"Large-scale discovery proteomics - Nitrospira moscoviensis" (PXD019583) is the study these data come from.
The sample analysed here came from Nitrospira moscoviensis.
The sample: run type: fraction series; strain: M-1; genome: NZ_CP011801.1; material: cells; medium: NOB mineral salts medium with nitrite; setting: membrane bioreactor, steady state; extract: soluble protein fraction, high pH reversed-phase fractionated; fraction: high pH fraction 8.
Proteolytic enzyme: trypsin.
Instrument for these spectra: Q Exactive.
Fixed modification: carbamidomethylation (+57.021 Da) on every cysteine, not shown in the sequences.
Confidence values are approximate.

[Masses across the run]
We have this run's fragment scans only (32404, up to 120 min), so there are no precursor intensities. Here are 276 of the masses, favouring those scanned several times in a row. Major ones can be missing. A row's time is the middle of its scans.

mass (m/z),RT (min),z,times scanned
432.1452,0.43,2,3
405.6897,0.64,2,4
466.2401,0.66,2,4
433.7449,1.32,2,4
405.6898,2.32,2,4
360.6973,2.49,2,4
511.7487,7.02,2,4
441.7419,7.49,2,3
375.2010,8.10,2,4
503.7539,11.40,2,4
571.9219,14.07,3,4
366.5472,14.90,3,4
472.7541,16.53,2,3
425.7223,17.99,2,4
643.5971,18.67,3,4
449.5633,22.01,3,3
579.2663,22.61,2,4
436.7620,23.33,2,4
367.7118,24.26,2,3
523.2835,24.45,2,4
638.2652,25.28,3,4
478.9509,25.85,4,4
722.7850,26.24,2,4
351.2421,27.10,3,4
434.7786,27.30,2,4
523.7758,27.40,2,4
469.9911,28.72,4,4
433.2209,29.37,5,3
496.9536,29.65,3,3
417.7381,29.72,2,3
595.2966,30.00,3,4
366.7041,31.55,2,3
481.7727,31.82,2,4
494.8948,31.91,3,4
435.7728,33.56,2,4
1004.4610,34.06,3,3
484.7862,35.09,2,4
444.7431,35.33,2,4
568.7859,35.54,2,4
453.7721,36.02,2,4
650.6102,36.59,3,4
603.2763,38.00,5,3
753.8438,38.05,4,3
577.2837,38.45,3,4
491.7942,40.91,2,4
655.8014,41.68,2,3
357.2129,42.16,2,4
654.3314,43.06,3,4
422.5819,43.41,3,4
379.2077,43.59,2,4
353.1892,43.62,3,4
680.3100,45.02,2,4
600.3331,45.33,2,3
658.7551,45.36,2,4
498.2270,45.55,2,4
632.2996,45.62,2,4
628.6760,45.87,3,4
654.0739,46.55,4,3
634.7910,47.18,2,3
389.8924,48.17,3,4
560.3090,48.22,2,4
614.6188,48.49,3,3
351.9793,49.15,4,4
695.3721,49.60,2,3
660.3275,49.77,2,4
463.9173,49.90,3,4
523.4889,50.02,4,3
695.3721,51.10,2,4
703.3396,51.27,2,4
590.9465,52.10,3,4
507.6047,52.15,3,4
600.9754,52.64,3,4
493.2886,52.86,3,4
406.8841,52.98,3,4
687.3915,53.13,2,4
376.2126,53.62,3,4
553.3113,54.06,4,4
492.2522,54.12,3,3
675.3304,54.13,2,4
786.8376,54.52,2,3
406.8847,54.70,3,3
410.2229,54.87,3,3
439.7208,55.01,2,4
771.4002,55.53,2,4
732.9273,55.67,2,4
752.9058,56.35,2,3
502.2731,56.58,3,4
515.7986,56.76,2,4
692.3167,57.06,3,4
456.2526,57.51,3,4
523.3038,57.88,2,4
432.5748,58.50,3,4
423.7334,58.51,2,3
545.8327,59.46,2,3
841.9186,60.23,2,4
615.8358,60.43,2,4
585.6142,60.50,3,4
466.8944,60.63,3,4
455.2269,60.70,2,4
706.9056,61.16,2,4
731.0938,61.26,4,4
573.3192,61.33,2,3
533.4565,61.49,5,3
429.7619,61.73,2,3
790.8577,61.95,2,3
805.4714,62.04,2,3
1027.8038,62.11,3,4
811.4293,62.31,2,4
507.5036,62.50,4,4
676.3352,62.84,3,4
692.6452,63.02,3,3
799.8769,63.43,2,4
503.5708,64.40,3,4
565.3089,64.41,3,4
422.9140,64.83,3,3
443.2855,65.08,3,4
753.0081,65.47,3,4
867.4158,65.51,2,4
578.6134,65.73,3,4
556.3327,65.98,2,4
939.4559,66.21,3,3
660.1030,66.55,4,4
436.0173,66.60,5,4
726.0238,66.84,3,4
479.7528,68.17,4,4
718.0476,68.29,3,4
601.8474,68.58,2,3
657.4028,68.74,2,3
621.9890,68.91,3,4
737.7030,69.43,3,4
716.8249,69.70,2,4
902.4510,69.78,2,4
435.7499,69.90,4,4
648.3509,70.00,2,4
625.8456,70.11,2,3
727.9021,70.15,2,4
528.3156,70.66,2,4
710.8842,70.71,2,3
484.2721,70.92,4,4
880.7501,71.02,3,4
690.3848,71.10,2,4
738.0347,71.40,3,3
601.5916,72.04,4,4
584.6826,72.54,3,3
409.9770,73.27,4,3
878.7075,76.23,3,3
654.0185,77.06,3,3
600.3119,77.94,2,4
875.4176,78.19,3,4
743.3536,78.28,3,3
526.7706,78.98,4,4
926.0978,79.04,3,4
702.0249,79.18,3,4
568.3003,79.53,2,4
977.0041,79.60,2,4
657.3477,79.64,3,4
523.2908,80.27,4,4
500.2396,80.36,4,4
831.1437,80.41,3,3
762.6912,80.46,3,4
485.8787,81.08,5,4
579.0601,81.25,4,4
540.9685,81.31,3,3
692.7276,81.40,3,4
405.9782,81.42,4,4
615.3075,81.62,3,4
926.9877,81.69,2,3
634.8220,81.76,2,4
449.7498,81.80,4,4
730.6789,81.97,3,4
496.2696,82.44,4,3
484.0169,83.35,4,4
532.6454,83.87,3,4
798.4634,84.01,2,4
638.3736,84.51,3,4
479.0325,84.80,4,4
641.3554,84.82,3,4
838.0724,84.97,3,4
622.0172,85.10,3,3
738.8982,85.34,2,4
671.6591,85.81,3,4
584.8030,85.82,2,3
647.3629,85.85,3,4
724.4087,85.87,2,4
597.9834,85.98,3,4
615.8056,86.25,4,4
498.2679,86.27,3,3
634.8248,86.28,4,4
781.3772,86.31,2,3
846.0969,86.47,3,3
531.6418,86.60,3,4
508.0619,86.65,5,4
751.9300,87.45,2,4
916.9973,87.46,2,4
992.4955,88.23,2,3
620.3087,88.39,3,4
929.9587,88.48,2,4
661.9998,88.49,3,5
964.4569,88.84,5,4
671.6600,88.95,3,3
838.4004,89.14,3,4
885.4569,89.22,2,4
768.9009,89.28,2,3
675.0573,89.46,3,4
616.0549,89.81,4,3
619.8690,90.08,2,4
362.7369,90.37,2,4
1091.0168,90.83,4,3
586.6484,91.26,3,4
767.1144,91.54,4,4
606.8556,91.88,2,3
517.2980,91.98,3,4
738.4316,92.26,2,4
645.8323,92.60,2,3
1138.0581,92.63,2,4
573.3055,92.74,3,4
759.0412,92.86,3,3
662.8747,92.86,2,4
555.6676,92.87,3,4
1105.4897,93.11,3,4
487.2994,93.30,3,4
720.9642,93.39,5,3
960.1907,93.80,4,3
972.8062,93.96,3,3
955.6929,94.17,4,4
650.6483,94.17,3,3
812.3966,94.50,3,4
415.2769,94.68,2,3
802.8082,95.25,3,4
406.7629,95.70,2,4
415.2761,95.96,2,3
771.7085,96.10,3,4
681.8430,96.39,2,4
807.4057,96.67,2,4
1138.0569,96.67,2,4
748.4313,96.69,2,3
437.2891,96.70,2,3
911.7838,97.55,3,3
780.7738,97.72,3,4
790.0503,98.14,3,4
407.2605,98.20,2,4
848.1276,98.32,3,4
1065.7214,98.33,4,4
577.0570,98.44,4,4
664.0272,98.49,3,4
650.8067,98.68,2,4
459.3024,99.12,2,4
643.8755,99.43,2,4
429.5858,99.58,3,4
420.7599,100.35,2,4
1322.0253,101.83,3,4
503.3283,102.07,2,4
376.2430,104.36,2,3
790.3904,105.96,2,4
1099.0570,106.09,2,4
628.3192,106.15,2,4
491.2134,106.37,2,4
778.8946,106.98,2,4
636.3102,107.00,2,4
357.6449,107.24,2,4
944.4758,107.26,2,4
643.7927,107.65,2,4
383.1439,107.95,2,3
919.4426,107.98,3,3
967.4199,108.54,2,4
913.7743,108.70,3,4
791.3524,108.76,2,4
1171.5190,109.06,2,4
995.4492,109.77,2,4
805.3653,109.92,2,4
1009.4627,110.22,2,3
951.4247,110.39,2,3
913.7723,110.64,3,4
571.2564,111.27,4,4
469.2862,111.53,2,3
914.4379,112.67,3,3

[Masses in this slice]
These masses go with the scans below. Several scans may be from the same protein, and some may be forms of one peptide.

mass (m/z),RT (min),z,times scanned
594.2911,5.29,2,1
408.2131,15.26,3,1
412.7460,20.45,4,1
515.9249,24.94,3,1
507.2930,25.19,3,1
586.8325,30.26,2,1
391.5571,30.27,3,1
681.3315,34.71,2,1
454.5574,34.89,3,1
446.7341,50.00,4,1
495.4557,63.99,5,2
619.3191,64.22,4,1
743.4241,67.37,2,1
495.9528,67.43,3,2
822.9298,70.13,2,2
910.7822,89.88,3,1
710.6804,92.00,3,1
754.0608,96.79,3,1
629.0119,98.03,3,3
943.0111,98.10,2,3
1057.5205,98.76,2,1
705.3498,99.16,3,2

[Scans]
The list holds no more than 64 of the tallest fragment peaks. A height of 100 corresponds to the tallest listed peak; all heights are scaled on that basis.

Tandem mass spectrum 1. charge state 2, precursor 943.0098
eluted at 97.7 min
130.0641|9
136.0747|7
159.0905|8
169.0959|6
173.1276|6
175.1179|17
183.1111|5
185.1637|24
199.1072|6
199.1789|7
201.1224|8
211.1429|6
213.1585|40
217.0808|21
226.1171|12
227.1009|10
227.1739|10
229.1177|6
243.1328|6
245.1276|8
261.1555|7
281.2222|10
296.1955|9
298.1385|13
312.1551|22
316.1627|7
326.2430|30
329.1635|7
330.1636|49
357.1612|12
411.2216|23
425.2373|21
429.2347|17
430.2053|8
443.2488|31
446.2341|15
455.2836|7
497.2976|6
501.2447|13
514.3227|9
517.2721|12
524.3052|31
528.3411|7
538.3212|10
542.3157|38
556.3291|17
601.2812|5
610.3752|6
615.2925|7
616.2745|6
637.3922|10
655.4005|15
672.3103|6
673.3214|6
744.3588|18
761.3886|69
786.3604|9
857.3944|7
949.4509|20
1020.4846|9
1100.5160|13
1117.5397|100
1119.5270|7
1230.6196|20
Ions assigned: 261.1555 (y2), 446.2341 (y4), 517.2721 (y5), 761.3886 (y7), 949.4509 (y9), 1020.4846 (y10), 1117.5397 (y11), 1230.6196 (y12), 213.1585 (b2), 326.2430 (b3), 542.3157 (b5), 655.4005 (b6), 744.3588 (y7-NH3), 1100.5160 (y11-NH3), 524.3052 (b5-H2O), 637.3922 (b6-H2O), 185.1637 (a2), 514.3227 (a5), 169.0959 (int. PA), 173.1276 (int. LS-CO), 183.1111 (int. LS-H2O), 199.1789 (int. LL-CO), 201.1224 (int. LS), 211.1429 (int. LP), 217.0808 (int. SE), 226.1171 (int. PAG), 227.1739 (int. LL), 243.1328 (int. EI), 245.1276 (int. PF), 312.1551 (int. LSE-H2O), 316.1627 (int. PFA), 330.1636 (int. LSE), 430.2053 (int. PFAN), 443.2488 (int. LLSE), 501.2447 (int. PFANA), 601.2812 (int. PAGMPF)
Sequence: VLLSEILPAGMPFANANK (secure, 99%)

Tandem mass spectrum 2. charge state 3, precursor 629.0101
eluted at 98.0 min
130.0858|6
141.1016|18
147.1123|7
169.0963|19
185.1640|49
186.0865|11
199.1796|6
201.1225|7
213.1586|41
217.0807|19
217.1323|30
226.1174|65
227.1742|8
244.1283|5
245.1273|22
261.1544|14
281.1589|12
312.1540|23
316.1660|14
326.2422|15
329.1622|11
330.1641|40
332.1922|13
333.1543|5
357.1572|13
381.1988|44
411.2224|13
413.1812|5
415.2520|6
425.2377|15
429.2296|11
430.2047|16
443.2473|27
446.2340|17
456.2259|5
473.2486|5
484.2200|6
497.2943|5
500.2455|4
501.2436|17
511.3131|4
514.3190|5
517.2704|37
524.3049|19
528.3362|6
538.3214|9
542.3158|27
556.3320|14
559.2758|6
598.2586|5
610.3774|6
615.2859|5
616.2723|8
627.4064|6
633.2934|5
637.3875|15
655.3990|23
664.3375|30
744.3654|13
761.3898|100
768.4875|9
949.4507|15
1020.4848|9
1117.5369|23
The same neutral mass as scan 1, in a different charge state and at about the same time. The peaks in common include scan 1's b6, y2, y4, y5, y7, y9, y10 and y11.
Ions assigned: 147.1123 (y1), 261.1544 (y2), 332.1922 (y3), 446.2340 (y4), 517.2704 (y5), 664.3375 (y6), 761.3898 (y7), 381.1988 (y7^2), 949.4507 (y9), 1020.4848 (y10), 1117.5369 (y11), 559.2758 (y11^2), 213.1586 (b2), 326.2422 (b3), 542.3158 (b5), 655.3990 (b6), 768.4875 (b7), 130.0858 (y1-NH3), 244.1283 (y2-NH3), 500.2455 (y5-NH3), 744.3654 (y7-NH3), 524.3049 (b5-H2O), 637.3875 (b6-H2O), 185.1640 (a2), 514.3190 (a5), 627.4064 (a6), 141.1016 (int. PA-CO), 169.0963 (int. PA), 186.0865 (int. AN), 199.1796 (int. LL-CO), 201.1225 (int. LS), 217.0807 (int. SE), 217.1323 (int. PF-CO), 226.1174 (int. PAG), 227.1742 (int. LL), 245.1273 (int. PF), 312.1540 (int. LSE-H2O), 316.1660 (int. PFA), 330.1641 (int. LSE), 333.1543 (int. FAN), 357.1572 (int. PAGM), 430.2047 (int. PFAN), 443.2473 (int. LLSE), 501.2436 (int. PFANA), 615.2859 (int. PFANAN)
Sequence: VLLSEILPAGMPFANANK (secure, 99%)

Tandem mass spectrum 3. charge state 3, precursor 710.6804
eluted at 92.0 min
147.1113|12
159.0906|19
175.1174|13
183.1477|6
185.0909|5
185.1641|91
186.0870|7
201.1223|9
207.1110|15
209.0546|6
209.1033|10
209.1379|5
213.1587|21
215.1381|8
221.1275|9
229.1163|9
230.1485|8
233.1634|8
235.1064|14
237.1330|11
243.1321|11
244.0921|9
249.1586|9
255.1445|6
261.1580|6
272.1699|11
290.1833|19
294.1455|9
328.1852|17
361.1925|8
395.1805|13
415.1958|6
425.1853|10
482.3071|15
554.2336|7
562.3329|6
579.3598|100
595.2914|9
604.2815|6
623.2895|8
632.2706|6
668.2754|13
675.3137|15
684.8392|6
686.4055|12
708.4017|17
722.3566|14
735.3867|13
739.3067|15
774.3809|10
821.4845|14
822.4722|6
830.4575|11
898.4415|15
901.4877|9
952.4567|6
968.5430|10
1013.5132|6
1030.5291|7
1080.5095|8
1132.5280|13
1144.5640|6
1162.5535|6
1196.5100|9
Ions assigned: 147.1113 (y1), 294.1455 (y2), 425.1853 (y3), 554.2336 (y4), 668.2754 (y5), 739.3067 (y6), 1196.5100 (y10), 213.1587 (b2), 328.1852 (b3), 230.1485 (y2-CH4SO), 675.3137 (y6-CH4SO), 774.3809 (y7-CH4SO), 1132.5280 (y10-CH4SO), 185.1641 (a2), 395.1805 (int. WAH), 415.1958 (int. DIW), 159.0906 (immonium W)
Sequence: VIDIWAHVTEQVANEMM(ox)K (probable, 90%) / VIDIWAHVTEQVANEM(ox)MK (outside chance, 5%)
Looks chimeric with: KMAVSAFYYTFLEPPIPR (3+, m/z 710.70): 175.1174 (y1), 272.1699 (y2), 482.3071 (y4), 579.3598 (y5), 708.4017 (y6), 821.4845 (y7), 898.4415 (b8), 1162.5535 (b10)

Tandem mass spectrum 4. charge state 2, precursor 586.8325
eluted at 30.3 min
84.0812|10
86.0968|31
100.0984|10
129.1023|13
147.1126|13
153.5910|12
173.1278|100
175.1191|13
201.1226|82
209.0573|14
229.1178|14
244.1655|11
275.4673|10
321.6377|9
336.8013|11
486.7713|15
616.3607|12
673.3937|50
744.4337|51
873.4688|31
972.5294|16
Ions assigned: 147.1126 (y1), 616.3607 (y5), 673.3937 (y6), 744.4337 (y7), 873.4688 (y8), 972.5294 (y9), 486.7713 (y9^2), 201.1226 (b2), 129.1023 (y1-H2O), 173.1278 (a2), 229.1178 (int. VE), 84.0812 (immonium K-NH3), 86.0968 (immonium L/I)
Sequence: SIVEAGVDRVK (secure, 99%)

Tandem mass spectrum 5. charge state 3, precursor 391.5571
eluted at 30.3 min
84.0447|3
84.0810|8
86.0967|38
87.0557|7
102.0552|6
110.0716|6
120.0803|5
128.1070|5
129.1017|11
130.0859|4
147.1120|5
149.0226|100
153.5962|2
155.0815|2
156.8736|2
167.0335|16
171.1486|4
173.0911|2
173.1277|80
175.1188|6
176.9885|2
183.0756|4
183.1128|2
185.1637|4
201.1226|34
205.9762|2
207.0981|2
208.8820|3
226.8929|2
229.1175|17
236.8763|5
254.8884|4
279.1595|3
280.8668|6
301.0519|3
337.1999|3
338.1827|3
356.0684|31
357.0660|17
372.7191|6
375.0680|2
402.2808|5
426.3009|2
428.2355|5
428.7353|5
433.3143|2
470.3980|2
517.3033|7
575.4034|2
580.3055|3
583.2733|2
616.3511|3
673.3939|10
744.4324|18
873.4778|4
Same neutral mass as scan 4, in a different charge state and at about the same time. Recurring here: that scan's b2, y1, y6, y7 and y8.
Ions assigned: 147.1120 (y1), 402.2808 (y3), 517.3033 (y4), 673.3939 (y6), 337.1999 (y6^2), 744.4324 (y7), 372.7191 (y7^2), 873.4778 (y8), 201.1226 (b2), 129.1017 (y1-H2O), 130.0859 (y1-NH3), 428.2355 (y8-H2O^2), 183.1128 (b2-H2O), 173.1277 (a2), 229.1175 (int. VE), 84.0447 (immonium E-H2O), 84.0810 (immonium K-NH3), 86.0967 (immonium L/I), 102.0552 (immonium E), 428.7353 (y8-H2O^2 iso1)
Sequence: SIVEAGVDRVK (secure, 99%)

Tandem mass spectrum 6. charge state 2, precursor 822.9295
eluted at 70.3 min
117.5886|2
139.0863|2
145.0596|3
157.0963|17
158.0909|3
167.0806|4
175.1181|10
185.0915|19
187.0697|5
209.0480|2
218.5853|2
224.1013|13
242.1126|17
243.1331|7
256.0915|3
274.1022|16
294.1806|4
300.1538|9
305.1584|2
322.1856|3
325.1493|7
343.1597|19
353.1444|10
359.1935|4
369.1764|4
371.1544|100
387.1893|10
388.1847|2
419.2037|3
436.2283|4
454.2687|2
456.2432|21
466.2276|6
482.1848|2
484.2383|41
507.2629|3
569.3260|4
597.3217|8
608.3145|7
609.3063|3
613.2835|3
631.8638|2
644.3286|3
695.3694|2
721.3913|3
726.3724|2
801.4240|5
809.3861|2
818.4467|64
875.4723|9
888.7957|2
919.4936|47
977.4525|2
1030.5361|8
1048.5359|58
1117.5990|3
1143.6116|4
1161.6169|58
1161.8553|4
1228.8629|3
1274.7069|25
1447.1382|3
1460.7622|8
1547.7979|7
Ions assigned: 175.1181 (y1), 322.1856 (y2), 436.2283 (y3), 507.2629 (y4), 608.3145 (y5), 721.3913 (y6), 818.4467 (y7), 919.4936 (y8), 1048.5359 (y9), 1161.6169 (y10), 1274.7069 (y11), 1460.7622 (y13), 1547.7979 (y14), 185.0915 (b2), 242.1126 (b3), 371.1544 (b4), 484.2383 (b5), 597.3217 (b6), 158.0909 (y1-NH3), 305.1584 (y2-NH3), 419.2037 (y3-NH3), 801.4240 (y7-NH3), 1030.5361 (y9-H2O), 1143.6116 (y10-H2O), 167.0806 (b2-H2O), 224.1013 (b3-H2O), 353.1444 (b4-H2O), 466.2276 (b5-H2O), 157.0963 (a2), 343.1597 (a4), 456.2432 (a5), 569.3260 (a6), 145.0596 (int. SG), 187.0697 (int. GE), 243.1331 (int. EI), 256.0915 (int. SGE-H2O), 274.1022 (int. SGE), 300.1538 (int. GEI)
Sequence: PSGEIIETPITANFR (secure, 99%)

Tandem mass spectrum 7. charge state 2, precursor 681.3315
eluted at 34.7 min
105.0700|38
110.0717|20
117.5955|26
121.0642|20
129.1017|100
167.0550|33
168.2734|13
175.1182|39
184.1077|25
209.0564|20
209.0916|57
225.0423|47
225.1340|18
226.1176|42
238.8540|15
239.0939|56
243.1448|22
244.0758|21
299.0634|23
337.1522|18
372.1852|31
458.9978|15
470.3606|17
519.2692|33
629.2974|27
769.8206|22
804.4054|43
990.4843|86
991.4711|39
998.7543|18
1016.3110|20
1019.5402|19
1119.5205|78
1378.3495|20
Ions assigned: 175.1182 (y1), 519.2692 (y4), 804.4054 (y6), 990.4843 (y8), 1119.5205 (y9), 243.1448 (b2), 372.1852 (b3), 225.1340 (b2-H2O), 226.1176 (b2-NH3)
Sequence: NKEGEWVVMNR (secure, 99%)

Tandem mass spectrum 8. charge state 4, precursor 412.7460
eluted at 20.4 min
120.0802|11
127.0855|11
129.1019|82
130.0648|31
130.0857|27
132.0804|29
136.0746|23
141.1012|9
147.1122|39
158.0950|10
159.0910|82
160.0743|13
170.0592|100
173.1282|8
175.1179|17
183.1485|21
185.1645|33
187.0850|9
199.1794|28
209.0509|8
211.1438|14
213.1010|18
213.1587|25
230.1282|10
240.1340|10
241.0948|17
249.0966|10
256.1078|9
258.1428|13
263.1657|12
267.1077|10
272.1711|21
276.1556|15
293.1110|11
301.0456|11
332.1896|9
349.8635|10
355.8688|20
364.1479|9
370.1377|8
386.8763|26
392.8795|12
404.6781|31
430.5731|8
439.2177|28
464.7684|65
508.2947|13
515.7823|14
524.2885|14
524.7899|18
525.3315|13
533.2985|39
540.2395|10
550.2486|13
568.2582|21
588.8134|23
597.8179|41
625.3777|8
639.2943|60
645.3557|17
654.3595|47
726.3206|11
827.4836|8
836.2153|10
Ions assigned: 175.1179 (y1), 272.1711 (y2), 827.4836 (y7), 464.7684 (y8^2), 533.2985 (y9^2), 355.8688 (y9^3), 597.8179 (y10^2), 654.3595 (y11^2), 158.0950 (y1-NH3), 625.3777 (y5-NH3), 524.2885 (y9-H2O^2), 524.7899 (y9-NH3^2), 588.8134 (y10-H2O^2), 645.3557 (y11-H2O^2), 211.1438 (b2-NH3)
Sequence: KVIIEHTGQTLRPR (secure, 99%)

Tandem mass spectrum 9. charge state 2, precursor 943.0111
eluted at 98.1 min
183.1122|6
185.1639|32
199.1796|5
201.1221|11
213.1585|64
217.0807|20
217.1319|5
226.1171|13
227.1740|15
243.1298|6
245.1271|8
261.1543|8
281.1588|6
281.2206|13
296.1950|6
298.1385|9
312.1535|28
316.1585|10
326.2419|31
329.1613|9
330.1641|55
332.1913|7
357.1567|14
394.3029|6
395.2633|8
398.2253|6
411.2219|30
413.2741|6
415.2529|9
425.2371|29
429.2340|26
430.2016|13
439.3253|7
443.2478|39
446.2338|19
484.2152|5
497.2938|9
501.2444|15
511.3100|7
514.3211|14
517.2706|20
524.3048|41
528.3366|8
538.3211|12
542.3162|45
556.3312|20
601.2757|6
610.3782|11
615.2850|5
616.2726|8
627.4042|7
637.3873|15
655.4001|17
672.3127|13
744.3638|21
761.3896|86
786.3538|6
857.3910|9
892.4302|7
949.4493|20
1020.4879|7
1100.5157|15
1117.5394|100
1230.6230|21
Same neutral mass as scan 2, at another charge and at about the same time. The peaks in common include scan 2's y2, y3, y4, y5, y7, y9, y10 and y11.
Ions assigned: 261.1543 (y2), 332.1913 (y3), 446.2338 (y4), 517.2706 (y5), 761.3896 (y7), 892.4302 (y8), 949.4493 (y9), 1020.4879 (y10), 1117.5394 (y11), 1230.6230 (y12), 213.1585 (b2), 326.2419 (b3), 413.2741 (b4), 542.3162 (b5), 655.4001 (b6), 744.3638 (y7-NH3), 1100.5157 (y11-NH3), 395.2633 (b4-H2O), 524.3048 (b5-H2O), 637.3873 (b6-H2O), 185.1639 (a2), 514.3211 (a5), 627.4042 (a6), 183.1122 (int. LS-H2O), 199.1796 (int. LL-CO), 201.1221 (int. LS), 217.0807 (int. SE), 217.1319 (int. PF-CO), 226.1171 (int. PAG), 227.1740 (int. LL), 245.1271 (int. PF), 312.1535 (int. LSE-H2O), 330.1641 (int. LSE), 357.1567 (int. PAGM), 443.2478 (int. LLSE), 501.2444 (int. PFANA), 601.2757 (int. PAGMPF), 615.2850 (int. PFANAN)
Sequence: VLLSEILPAGMPFANANK (secure, 99%)

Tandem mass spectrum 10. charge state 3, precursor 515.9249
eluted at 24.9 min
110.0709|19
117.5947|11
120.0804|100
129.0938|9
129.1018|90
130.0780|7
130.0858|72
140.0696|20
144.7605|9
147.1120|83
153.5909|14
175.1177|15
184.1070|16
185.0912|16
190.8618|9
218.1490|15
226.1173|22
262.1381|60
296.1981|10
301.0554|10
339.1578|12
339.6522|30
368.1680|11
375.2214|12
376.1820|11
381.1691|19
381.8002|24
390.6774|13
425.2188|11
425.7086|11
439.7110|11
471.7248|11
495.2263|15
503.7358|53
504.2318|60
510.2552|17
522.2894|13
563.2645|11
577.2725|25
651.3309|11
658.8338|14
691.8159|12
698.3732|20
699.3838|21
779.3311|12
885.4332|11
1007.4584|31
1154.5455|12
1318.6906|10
Ions assigned: 147.1120 (y1), 262.1381 (y2), 375.2214 (y3), 522.2894 (y4), 651.3309 (y5), 658.8338 (y11^2), 129.1018 (y1-H2O), 130.0858 (y1-NH3), 563.2645 (b5-NH3), 339.1578 (b6-H2O^2), 339.6522 (b6-NH3^2), 779.3311 (b7-NH3), 439.7110 (b8-NH3^2), 503.7358 (b9-H2O^2), 504.2318 (b9-NH3^2), 577.2725 (b10-H2O^2), 691.8159 (b12-NH3^2), 376.1820 (int. VEF), 110.0709 (immonium H), 120.0804 (immonium F)
Sequence: QTGHRDTVEFLDK (secure, 99%)

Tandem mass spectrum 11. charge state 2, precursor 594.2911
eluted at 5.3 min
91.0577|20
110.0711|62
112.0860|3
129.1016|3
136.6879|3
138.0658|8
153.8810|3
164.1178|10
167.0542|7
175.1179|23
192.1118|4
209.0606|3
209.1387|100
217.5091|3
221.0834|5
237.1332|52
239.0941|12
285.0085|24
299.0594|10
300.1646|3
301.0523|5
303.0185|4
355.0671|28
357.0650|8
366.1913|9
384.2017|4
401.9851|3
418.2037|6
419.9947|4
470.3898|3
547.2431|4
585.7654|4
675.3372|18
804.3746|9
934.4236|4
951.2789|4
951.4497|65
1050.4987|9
Ions assigned: 175.1179 (y1), 418.2037 (y3), 547.2431 (y4), 675.3372 (y5), 804.3746 (y6), 951.4497 (y7), 237.1332 (b2), 384.2017 (b3), 934.4236 (y7-NH3), 366.1913 (b3-H2O), 209.1387 (a2), 110.0711 (immonium H), 112.0860 (immonium R-NH3)
Sequence: HVFEKENER (secure, 99%)

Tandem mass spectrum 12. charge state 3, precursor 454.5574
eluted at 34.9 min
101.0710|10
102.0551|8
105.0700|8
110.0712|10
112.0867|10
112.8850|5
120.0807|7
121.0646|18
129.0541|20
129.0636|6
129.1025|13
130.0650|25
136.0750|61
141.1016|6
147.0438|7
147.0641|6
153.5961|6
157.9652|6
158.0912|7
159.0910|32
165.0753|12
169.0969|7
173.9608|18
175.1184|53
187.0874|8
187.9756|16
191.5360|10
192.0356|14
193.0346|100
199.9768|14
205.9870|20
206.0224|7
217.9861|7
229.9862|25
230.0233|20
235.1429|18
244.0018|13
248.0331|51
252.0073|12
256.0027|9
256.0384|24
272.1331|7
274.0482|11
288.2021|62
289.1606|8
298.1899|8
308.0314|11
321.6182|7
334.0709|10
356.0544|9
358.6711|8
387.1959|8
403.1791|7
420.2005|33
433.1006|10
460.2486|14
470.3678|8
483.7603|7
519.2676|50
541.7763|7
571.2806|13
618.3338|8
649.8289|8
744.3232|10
Ions assigned: 175.1184 (y1), 289.1606 (y2), 420.2005 (y3), 519.2676 (y4), 618.3338 (y5), 744.3232 (b6), 158.0912 (y1-NH3), 272.1331 (y2-NH3), 102.0551 (immonium E), 112.0867 (immonium R-NH3), 159.0910 (immonium W)
Sequence: NKEGEWVVMNR (secure, 99%)

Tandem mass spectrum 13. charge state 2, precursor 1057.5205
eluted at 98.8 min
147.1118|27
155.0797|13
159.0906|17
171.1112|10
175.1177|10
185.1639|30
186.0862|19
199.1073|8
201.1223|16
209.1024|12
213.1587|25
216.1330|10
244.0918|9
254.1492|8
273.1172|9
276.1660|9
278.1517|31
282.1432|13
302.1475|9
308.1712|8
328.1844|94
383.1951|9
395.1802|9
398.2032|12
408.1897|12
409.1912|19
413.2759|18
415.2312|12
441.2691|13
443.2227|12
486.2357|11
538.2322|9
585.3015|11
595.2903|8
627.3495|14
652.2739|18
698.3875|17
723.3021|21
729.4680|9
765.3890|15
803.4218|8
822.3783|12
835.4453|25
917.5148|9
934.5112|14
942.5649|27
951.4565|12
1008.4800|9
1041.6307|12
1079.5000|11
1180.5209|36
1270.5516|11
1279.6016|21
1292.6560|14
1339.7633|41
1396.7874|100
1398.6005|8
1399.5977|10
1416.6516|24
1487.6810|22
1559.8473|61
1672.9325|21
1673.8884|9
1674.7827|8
Against scan 3, this peptide measures about 15.99 Da lighter. The peaks in common include scan 3's b2, b3 and y1. Moved by the same mass: that scan's y2 to 278.1517, y3 to 409.1912, y4 to 538.2322, y5 to 652.2739, y6 to 723.3021.
Ions assigned: 147.1118 (y1), 278.1517 (y2), 409.1912 (y3), 538.2322 (y4), 652.2739 (y5), 723.3021 (y6), 822.3783 (y7), 1180.5209 (y10), 1279.6016 (y11), 1416.6516 (y12), 1487.6810 (y13), 951.4565 (y16^2), 213.1587 (b2), 328.1844 (b3), 441.2691 (b4), 627.3495 (b5), 698.3875 (b6), 835.4453 (b7), 934.5112 (b8), 1292.6560 (b11), 185.1639 (a2), 413.2759 (a4), 171.1112 (int. VA), 186.0862 (int. AN), 201.1223 (int. VT), 209.1024 (int. AH), 244.0918 (int. NE), 308.1712 (int. AHV), 395.1802 (int. WAH), 486.2357 (int. DIWA), 159.0906 (immonium W)
Sequence: VIDIWAHVTEQVANEMMK (secure, 99%)
Looks chimeric with: GSGQLLYGPSNVGGVLNLITR (2+, m/z 1058.08): 175.1177 (y1), 276.1660 (y2), 443.2227 (b5), 942.5649 (y9), 1041.6307 (y10), 1339.7633 (y13), 1396.7874 (y14), 1559.8473 (y15), 1672.9325 (y16)

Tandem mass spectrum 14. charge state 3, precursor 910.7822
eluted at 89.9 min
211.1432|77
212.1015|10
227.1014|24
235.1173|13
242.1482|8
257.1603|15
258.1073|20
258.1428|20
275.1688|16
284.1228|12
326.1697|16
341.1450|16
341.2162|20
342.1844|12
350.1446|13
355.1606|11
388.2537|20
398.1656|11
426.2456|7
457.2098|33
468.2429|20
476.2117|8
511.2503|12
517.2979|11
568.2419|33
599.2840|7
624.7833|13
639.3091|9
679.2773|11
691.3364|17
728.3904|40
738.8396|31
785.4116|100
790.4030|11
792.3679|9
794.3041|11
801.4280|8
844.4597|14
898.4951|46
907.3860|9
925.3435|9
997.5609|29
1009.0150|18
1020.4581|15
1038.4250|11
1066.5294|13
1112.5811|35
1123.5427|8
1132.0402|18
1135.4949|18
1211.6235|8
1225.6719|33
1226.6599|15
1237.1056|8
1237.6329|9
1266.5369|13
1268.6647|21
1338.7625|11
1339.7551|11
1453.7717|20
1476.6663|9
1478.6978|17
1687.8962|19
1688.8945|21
Ions assigned: 275.1688 (y2), 388.2537 (y3), 517.2979 (y4), 728.3904 (y6), 785.4116 (y7), 898.4951 (y8), 997.5609 (y9), 1112.5811 (y10), 1225.6719 (y11), 1338.7625 (y12), 1453.7717 (y13), 1687.8962 (y15), 844.4597 (y15^2), 1009.0150 (y19^2), 1066.5294 (y20^2), 1132.0402 (y21^2), 1237.1056 (y23^2), 258.1073 (b3), 355.1606 (b4), 468.2429 (b5), 599.2840 (b6), 257.1603 (y2-H2O), 258.1428 (y2-NH3), 1123.5427 (y21-NH3^2), 211.1432 (int. PL), 212.1015 (int. NP), 227.1014 (int. EP), 235.1173 (int. PH), 242.1482 (int. LQ), 284.1228 (int. GEP), 341.1450 (int. PNE), 342.1844 (int. PLM), 350.1446 (int. PHD), 398.1656 (int. GPNE), 457.2098 (int. PLMD), 691.3364 (int. PHDILD), 1339.7551 (y12 iso1), 1688.8945 (y15 iso1)
Sequence: AGEPLMDGSANPHDILDVLGPNELQK (secure, 99%)

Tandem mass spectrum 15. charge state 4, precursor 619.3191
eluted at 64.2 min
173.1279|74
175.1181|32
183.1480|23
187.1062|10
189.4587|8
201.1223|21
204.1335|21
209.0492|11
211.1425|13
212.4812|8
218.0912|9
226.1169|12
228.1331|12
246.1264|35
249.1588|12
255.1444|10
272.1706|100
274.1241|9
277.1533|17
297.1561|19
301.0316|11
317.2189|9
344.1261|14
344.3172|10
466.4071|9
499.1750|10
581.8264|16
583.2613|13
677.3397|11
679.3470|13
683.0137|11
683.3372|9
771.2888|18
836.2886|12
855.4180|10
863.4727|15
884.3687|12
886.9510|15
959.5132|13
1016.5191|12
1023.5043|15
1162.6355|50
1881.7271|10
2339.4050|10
Ions assigned: 204.1335 (y2), 317.2189 (y3), 1162.6355 (y10), 581.8264 (y10^2), 886.9510 (y15^2), 1023.5043 (y17^2), 228.1331 (b3), 187.1062 (y2-NH3), 297.1561 (b4-H2O)
Sequence: AGVSICIDNMHIPTKKEDFIGK as its M+1 isotope (probable, 90%)

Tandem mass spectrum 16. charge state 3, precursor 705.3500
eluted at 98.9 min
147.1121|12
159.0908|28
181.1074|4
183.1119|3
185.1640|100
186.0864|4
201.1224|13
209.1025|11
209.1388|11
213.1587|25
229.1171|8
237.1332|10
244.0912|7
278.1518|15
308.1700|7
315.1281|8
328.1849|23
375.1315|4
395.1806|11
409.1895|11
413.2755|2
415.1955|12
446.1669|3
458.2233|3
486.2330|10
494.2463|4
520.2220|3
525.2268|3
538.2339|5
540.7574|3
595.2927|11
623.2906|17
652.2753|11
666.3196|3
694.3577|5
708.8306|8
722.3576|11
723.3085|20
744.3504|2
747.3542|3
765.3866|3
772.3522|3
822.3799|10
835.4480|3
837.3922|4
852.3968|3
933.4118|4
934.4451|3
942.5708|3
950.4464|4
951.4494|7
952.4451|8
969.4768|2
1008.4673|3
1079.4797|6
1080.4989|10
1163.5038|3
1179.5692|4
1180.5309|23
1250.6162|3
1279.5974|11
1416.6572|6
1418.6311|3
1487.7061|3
The same neutral mass as scan 13, at another charge and at about the same time. The peaks in common include that scan's y4, y5, y6, y7, y10, y11, y12 and y16^2.
Ions assigned: 147.1121 (y1), 278.1518 (y2), 409.1895 (y3), 538.2339 (y4), 652.2753 (y5), 723.3085 (y6), 822.3799 (y7), 950.4464 (y8), 1079.4797 (y9), 1180.5309 (y10), 1279.5974 (y11), 1416.6572 (y12), 708.8306 (y12^2), 744.3504 (y13^2), 837.3922 (y14^2), 951.4494 (y16^2), 213.1587 (b2), 328.1849 (b3), 835.4480 (b7), 520.2220 (y4-H2O), 933.4118 (y8-NH3), 1163.5038 (y10-NH3), 185.1640 (a2), 181.1074 (int. AH-CO), 183.1119 (int. VT-H2O), 186.0864 (int. AN), 201.1224 (int. VT), 209.1025 (int. AH), 209.1388 (int. HV-CO), 229.1171 (int. ID), 237.1332 (int. HV), 244.0912 (int. NE), 308.1700 (int. AHV), 315.1281 (int. ANE), 375.1315 (int. NEM), 395.1806 (int. WAH), 415.1955 (int. DIW), 446.1669 (int. ANEM), 458.2233 (int. VTEQ), 486.2330 (int. DIWA), 494.2463 (int. WAHV), 159.0908 (immonium W)
Sequence: VIDIWAHVTEQVANEMMK (secure, 99%)

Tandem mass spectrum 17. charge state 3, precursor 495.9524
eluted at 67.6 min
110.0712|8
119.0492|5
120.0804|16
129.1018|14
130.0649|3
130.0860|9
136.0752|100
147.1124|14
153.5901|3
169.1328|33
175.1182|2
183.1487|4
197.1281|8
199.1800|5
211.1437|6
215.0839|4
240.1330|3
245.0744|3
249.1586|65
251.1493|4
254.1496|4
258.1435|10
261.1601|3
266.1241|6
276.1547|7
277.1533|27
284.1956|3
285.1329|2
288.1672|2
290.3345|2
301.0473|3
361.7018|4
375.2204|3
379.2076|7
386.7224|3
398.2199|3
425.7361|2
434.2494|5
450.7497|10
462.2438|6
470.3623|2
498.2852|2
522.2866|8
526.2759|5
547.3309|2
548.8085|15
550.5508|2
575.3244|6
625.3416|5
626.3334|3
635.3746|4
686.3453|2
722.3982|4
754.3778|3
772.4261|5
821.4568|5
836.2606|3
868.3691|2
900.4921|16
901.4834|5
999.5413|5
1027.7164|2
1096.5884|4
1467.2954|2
Ions assigned: 147.1124 (y1), 276.1547 (y2), 375.2204 (y3), 522.2866 (y4), 635.3746 (y5), 772.4261 (y6), 386.7224 (y6^2), 900.4921 (y8), 450.7497 (y8^2), 548.8085 (y10^2), 277.1533 (b2), 129.1018 (y1-H2O), 130.0860 (y1-NH3), 258.1435 (y2-H2O), 249.1586 (a2), 169.1328 (int. PV-CO), 183.1487 (int. LP-CO), 197.1281 (int. PV), 211.1437 (int. LP), 251.1493 (int. HI), 254.1496 (int. PVG), 261.1601 (int. IF), 266.1241 (int. GAH), 379.2076 (int. GAHI), 398.2199 (int. HIF), 462.2438 (int. PVGAH), 575.3244 (int. PVGAHI), 110.0712 (immonium H), 120.0804 (immonium F), 136.0752 (immonium Y)
Sequence: YLLPVGAHIFVEK (secure, 99%)

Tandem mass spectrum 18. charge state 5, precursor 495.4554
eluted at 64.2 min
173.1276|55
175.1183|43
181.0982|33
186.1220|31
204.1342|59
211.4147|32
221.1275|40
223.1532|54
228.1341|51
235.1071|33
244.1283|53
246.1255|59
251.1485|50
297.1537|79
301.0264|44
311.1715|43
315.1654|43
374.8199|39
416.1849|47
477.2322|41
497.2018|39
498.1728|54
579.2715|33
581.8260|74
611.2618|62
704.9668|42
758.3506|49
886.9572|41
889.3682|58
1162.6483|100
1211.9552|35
Ions assigned: 204.1342 (y2), 1162.6483 (y10), 581.8260 (y10^2), 886.9572 (y15^2), 228.1341 (b3), 315.1654 (b4), 186.1220 (y2-H2O), 297.1537 (b4-H2O), 244.1283 (int. GVS), 498.1728 (int. DNMH)
Sequence: AGVSICIDNMHIPTKKEDFIGK (uncertain, 60%)

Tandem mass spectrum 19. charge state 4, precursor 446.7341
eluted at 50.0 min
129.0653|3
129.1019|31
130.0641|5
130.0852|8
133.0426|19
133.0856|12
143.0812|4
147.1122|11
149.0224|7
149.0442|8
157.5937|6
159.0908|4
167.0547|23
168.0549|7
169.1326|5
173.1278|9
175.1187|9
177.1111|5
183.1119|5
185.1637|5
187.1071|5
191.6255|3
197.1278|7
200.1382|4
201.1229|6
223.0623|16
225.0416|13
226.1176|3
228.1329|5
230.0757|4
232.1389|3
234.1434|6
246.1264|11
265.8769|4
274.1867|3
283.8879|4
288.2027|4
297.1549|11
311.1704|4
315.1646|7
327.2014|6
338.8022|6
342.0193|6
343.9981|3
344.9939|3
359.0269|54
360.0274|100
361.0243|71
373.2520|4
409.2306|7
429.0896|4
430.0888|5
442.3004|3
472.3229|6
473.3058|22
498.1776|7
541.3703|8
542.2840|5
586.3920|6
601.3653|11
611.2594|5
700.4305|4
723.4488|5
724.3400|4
Ions assigned: 147.1122 (y1), 473.3058 (y4), 586.3920 (y5), 723.4488 (y6), 542.2840 (y9^2), 129.0653 (b2), 228.1329 (b3), 315.1646 (b4), 129.1019 (y1-H2O), 130.0852 (y1-NH3), 297.1549 (b4-H2O), 200.1382 (a3), 133.0426 (immonium C(cam))
Sequence: AGVSICIDNMHIPTKK (probable, 90%)

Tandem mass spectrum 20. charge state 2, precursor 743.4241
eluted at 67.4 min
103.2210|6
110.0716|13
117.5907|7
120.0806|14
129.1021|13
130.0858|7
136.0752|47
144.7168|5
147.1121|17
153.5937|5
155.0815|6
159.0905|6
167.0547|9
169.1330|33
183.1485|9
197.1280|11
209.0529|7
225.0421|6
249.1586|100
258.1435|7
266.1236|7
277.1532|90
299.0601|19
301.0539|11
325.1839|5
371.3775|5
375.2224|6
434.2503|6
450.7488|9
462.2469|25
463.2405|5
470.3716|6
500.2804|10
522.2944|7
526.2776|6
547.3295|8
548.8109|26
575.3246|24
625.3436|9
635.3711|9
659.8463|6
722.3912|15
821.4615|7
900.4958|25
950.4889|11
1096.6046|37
The same neutral mass as scan 17, at another charge and at about the same time. The peaks in common include that scan's b2, y1, y3, y4, y5, y8, y8^2 and y10^2.
Ions assigned: 147.1121 (y1), 375.2224 (y3), 522.2944 (y4), 635.3711 (y5), 900.4958 (y8), 450.7488 (y8^2), 500.2804 (y9^2), 1096.6046 (y10), 548.8109 (y10^2), 277.1532 (b2), 129.1021 (y1-H2O), 130.0858 (y1-NH3), 258.1435 (y2-H2O), 249.1586 (a2), 169.1330 (int. PV-CO), 197.1280 (int. PV), 266.1236 (int. GAH), 325.1839 (int. PVGA), 462.2469 (int. PVGAH), 575.3246 (int. PVGAHI), 110.0716 (immonium H), 120.0806 (immonium F), 136.0752 (immonium Y)
Sequence: YLLPVGAHIFVEK (secure, 99%)

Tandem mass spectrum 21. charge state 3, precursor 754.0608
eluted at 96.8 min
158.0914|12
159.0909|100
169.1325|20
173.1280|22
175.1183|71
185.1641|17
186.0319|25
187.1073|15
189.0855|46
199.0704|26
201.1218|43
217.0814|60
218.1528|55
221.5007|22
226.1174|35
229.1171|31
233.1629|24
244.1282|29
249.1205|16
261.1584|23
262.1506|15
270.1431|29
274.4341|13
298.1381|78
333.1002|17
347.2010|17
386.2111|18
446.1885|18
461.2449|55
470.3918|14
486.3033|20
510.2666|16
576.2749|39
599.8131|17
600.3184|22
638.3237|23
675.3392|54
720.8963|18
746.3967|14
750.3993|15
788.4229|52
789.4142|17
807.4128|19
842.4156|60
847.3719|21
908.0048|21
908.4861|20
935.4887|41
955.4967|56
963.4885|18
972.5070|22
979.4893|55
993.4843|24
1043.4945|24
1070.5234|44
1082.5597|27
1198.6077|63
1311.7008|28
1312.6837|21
Ions assigned: 175.1183 (y1), 347.2010 (y3), 510.2666 (y4), 638.3237 (y5), 842.4156 (y7), 955.4967 (y8), 1070.5234 (y9), 1198.6077 (y10), 599.8131 (y10^2), 1311.7008 (y11), 972.5070 (y16^2), 217.0814 (b2), 158.0914 (y1-NH3), 199.0704 (b2-H2O), 298.1381 (b3-H2O), 189.0855 (a2), 600.3184 (y10^2 iso1)
Sequence: DTVEFLDKIKDIGFQYATR as its M+1 isotope (secure, 99%)

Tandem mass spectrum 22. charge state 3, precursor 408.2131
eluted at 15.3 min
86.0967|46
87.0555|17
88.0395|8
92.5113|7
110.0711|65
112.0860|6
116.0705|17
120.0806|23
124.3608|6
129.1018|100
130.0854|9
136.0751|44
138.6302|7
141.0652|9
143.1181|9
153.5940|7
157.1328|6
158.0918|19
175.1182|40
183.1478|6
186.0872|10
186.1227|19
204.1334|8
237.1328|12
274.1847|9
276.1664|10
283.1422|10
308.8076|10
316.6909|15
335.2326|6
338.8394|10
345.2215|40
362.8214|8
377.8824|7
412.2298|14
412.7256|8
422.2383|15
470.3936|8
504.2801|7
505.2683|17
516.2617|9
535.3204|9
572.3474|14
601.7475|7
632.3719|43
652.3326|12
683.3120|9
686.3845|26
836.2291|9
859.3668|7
Ions assigned: 175.1182 (y1), 274.1847 (y2), 345.2215 (y3), 572.3474 (y6), 686.3845 (y7), 412.2298 (y8^2), 186.0872 (b2), 87.0555 (a1), 158.0918 (a2), 86.0967 (immonium L/I), 88.0395 (immonium D), 110.0711 (immonium H), 112.0860 (immonium R-NH3)
Sequence: NADVHNGGIAVR (secure, 99%)

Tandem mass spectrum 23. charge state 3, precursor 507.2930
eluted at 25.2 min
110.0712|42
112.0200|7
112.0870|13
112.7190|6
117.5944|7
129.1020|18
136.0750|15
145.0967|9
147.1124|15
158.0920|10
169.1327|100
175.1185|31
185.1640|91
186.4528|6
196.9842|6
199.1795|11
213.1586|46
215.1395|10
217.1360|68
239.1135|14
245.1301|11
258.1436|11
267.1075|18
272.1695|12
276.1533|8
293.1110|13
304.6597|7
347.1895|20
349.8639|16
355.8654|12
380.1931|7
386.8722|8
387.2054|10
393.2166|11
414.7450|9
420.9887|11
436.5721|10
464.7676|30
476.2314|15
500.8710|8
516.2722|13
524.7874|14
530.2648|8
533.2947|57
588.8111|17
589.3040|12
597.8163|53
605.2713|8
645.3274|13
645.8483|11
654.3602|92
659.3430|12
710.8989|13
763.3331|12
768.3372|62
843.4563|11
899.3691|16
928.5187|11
Against scan 8, this peptide measures about 128.10 Da lighter. Shared peaks include that scan's y1, y2, y8^2, y9^2, y10^2 and y11^2.
Ions assigned: 175.1185 (y1), 272.1695 (y2), 928.5187 (y8), 464.7676 (y8^2), 533.2947 (y9^2), 597.8163 (y10^2), 654.3602 (y11^2), 436.5721 (y11^3), 710.8989 (y12^2), 213.1586 (b2), 158.0920 (y1-NH3), 524.7874 (y9-NH3^2), 588.8111 (y10-H2O^2), 589.3040 (y10-NH3^2), 645.8483 (y11-NH3^2), 185.1640 (a2), 215.1395 (int. TL), 239.1135 (int. HT), 267.1075 (int. EH), 380.1931 (int. IEH), 110.0712 (immonium H), 112.0870 (immonium R-NH3)
Sequence: VIIEHTGQTLRPR (secure, 99%)

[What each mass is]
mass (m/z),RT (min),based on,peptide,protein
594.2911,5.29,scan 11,HVFEKENER,rpoC
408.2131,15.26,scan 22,NADVHNGGIAVR,rpoC
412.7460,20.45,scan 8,KVIIEHTGQTLRPR,rpoC
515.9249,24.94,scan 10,QTGHRDTVEFLDK,rpoC
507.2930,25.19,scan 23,VIIEHTGQTLRPR,rpoC
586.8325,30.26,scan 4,SIVEAGVDRVK,rpoC
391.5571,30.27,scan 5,SIVEAGVDRVK,rpoC
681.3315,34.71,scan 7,NKEGEWVVMNR,rpoC
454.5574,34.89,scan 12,NKEGEWVVMNR,rpoC
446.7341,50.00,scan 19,AGVSICIDNMHIPTKK,rpoC
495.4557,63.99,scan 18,AGVSICIDNMHIPTKKEDFIGK (uncertain),"rpoC, if the peptide is right"
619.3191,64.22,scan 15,AGVSICIDNMHIPTKKEDFIGK as its M+1 isotope,rpoC
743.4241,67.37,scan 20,YLLPVGAHIFVEK,rpoC
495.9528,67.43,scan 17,YLLPVGAHIFVEK,rpoC
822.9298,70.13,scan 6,PSGEIIETPITANFR,rpoC
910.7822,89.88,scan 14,AGEPLMDGSANPHDILDVLGPNELQK,rpoC
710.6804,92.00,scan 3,VIDIWAHVTEQVANEMM(ox)K (site uncertain),rpoC
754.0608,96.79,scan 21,DTVEFLDKIKDIGFQYATR as its M+1 isotope,rpoC
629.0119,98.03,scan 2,VLLSEILPAGMPFANANK,rpoC
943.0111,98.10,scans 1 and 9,VLLSEILPAGMPFANANK,rpoC
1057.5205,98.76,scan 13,VIDIWAHVTEQVANEMMK,rpoC
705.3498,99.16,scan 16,VIDIWAHVTEQVANEMMK,rpoC

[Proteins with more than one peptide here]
- Scans 1, 2, 3, 4, 5, 6, 7, 8, 9, 10, 11, 12, 13, 14, 15, 16, 17, 19, 20, 21, 22 and 23: 15 peptides of DNA-directed RNA polymerase subunit beta' (rpoC, A0A0K2G9J9). These scans cover residues 565-582, 599-644, 670-687, 732-746, 853-863, 950-972, 1053-1066, 1089-1101, 1195-1220 and 1272-1280 of its 1395 residues. Scan 18 may belong here too.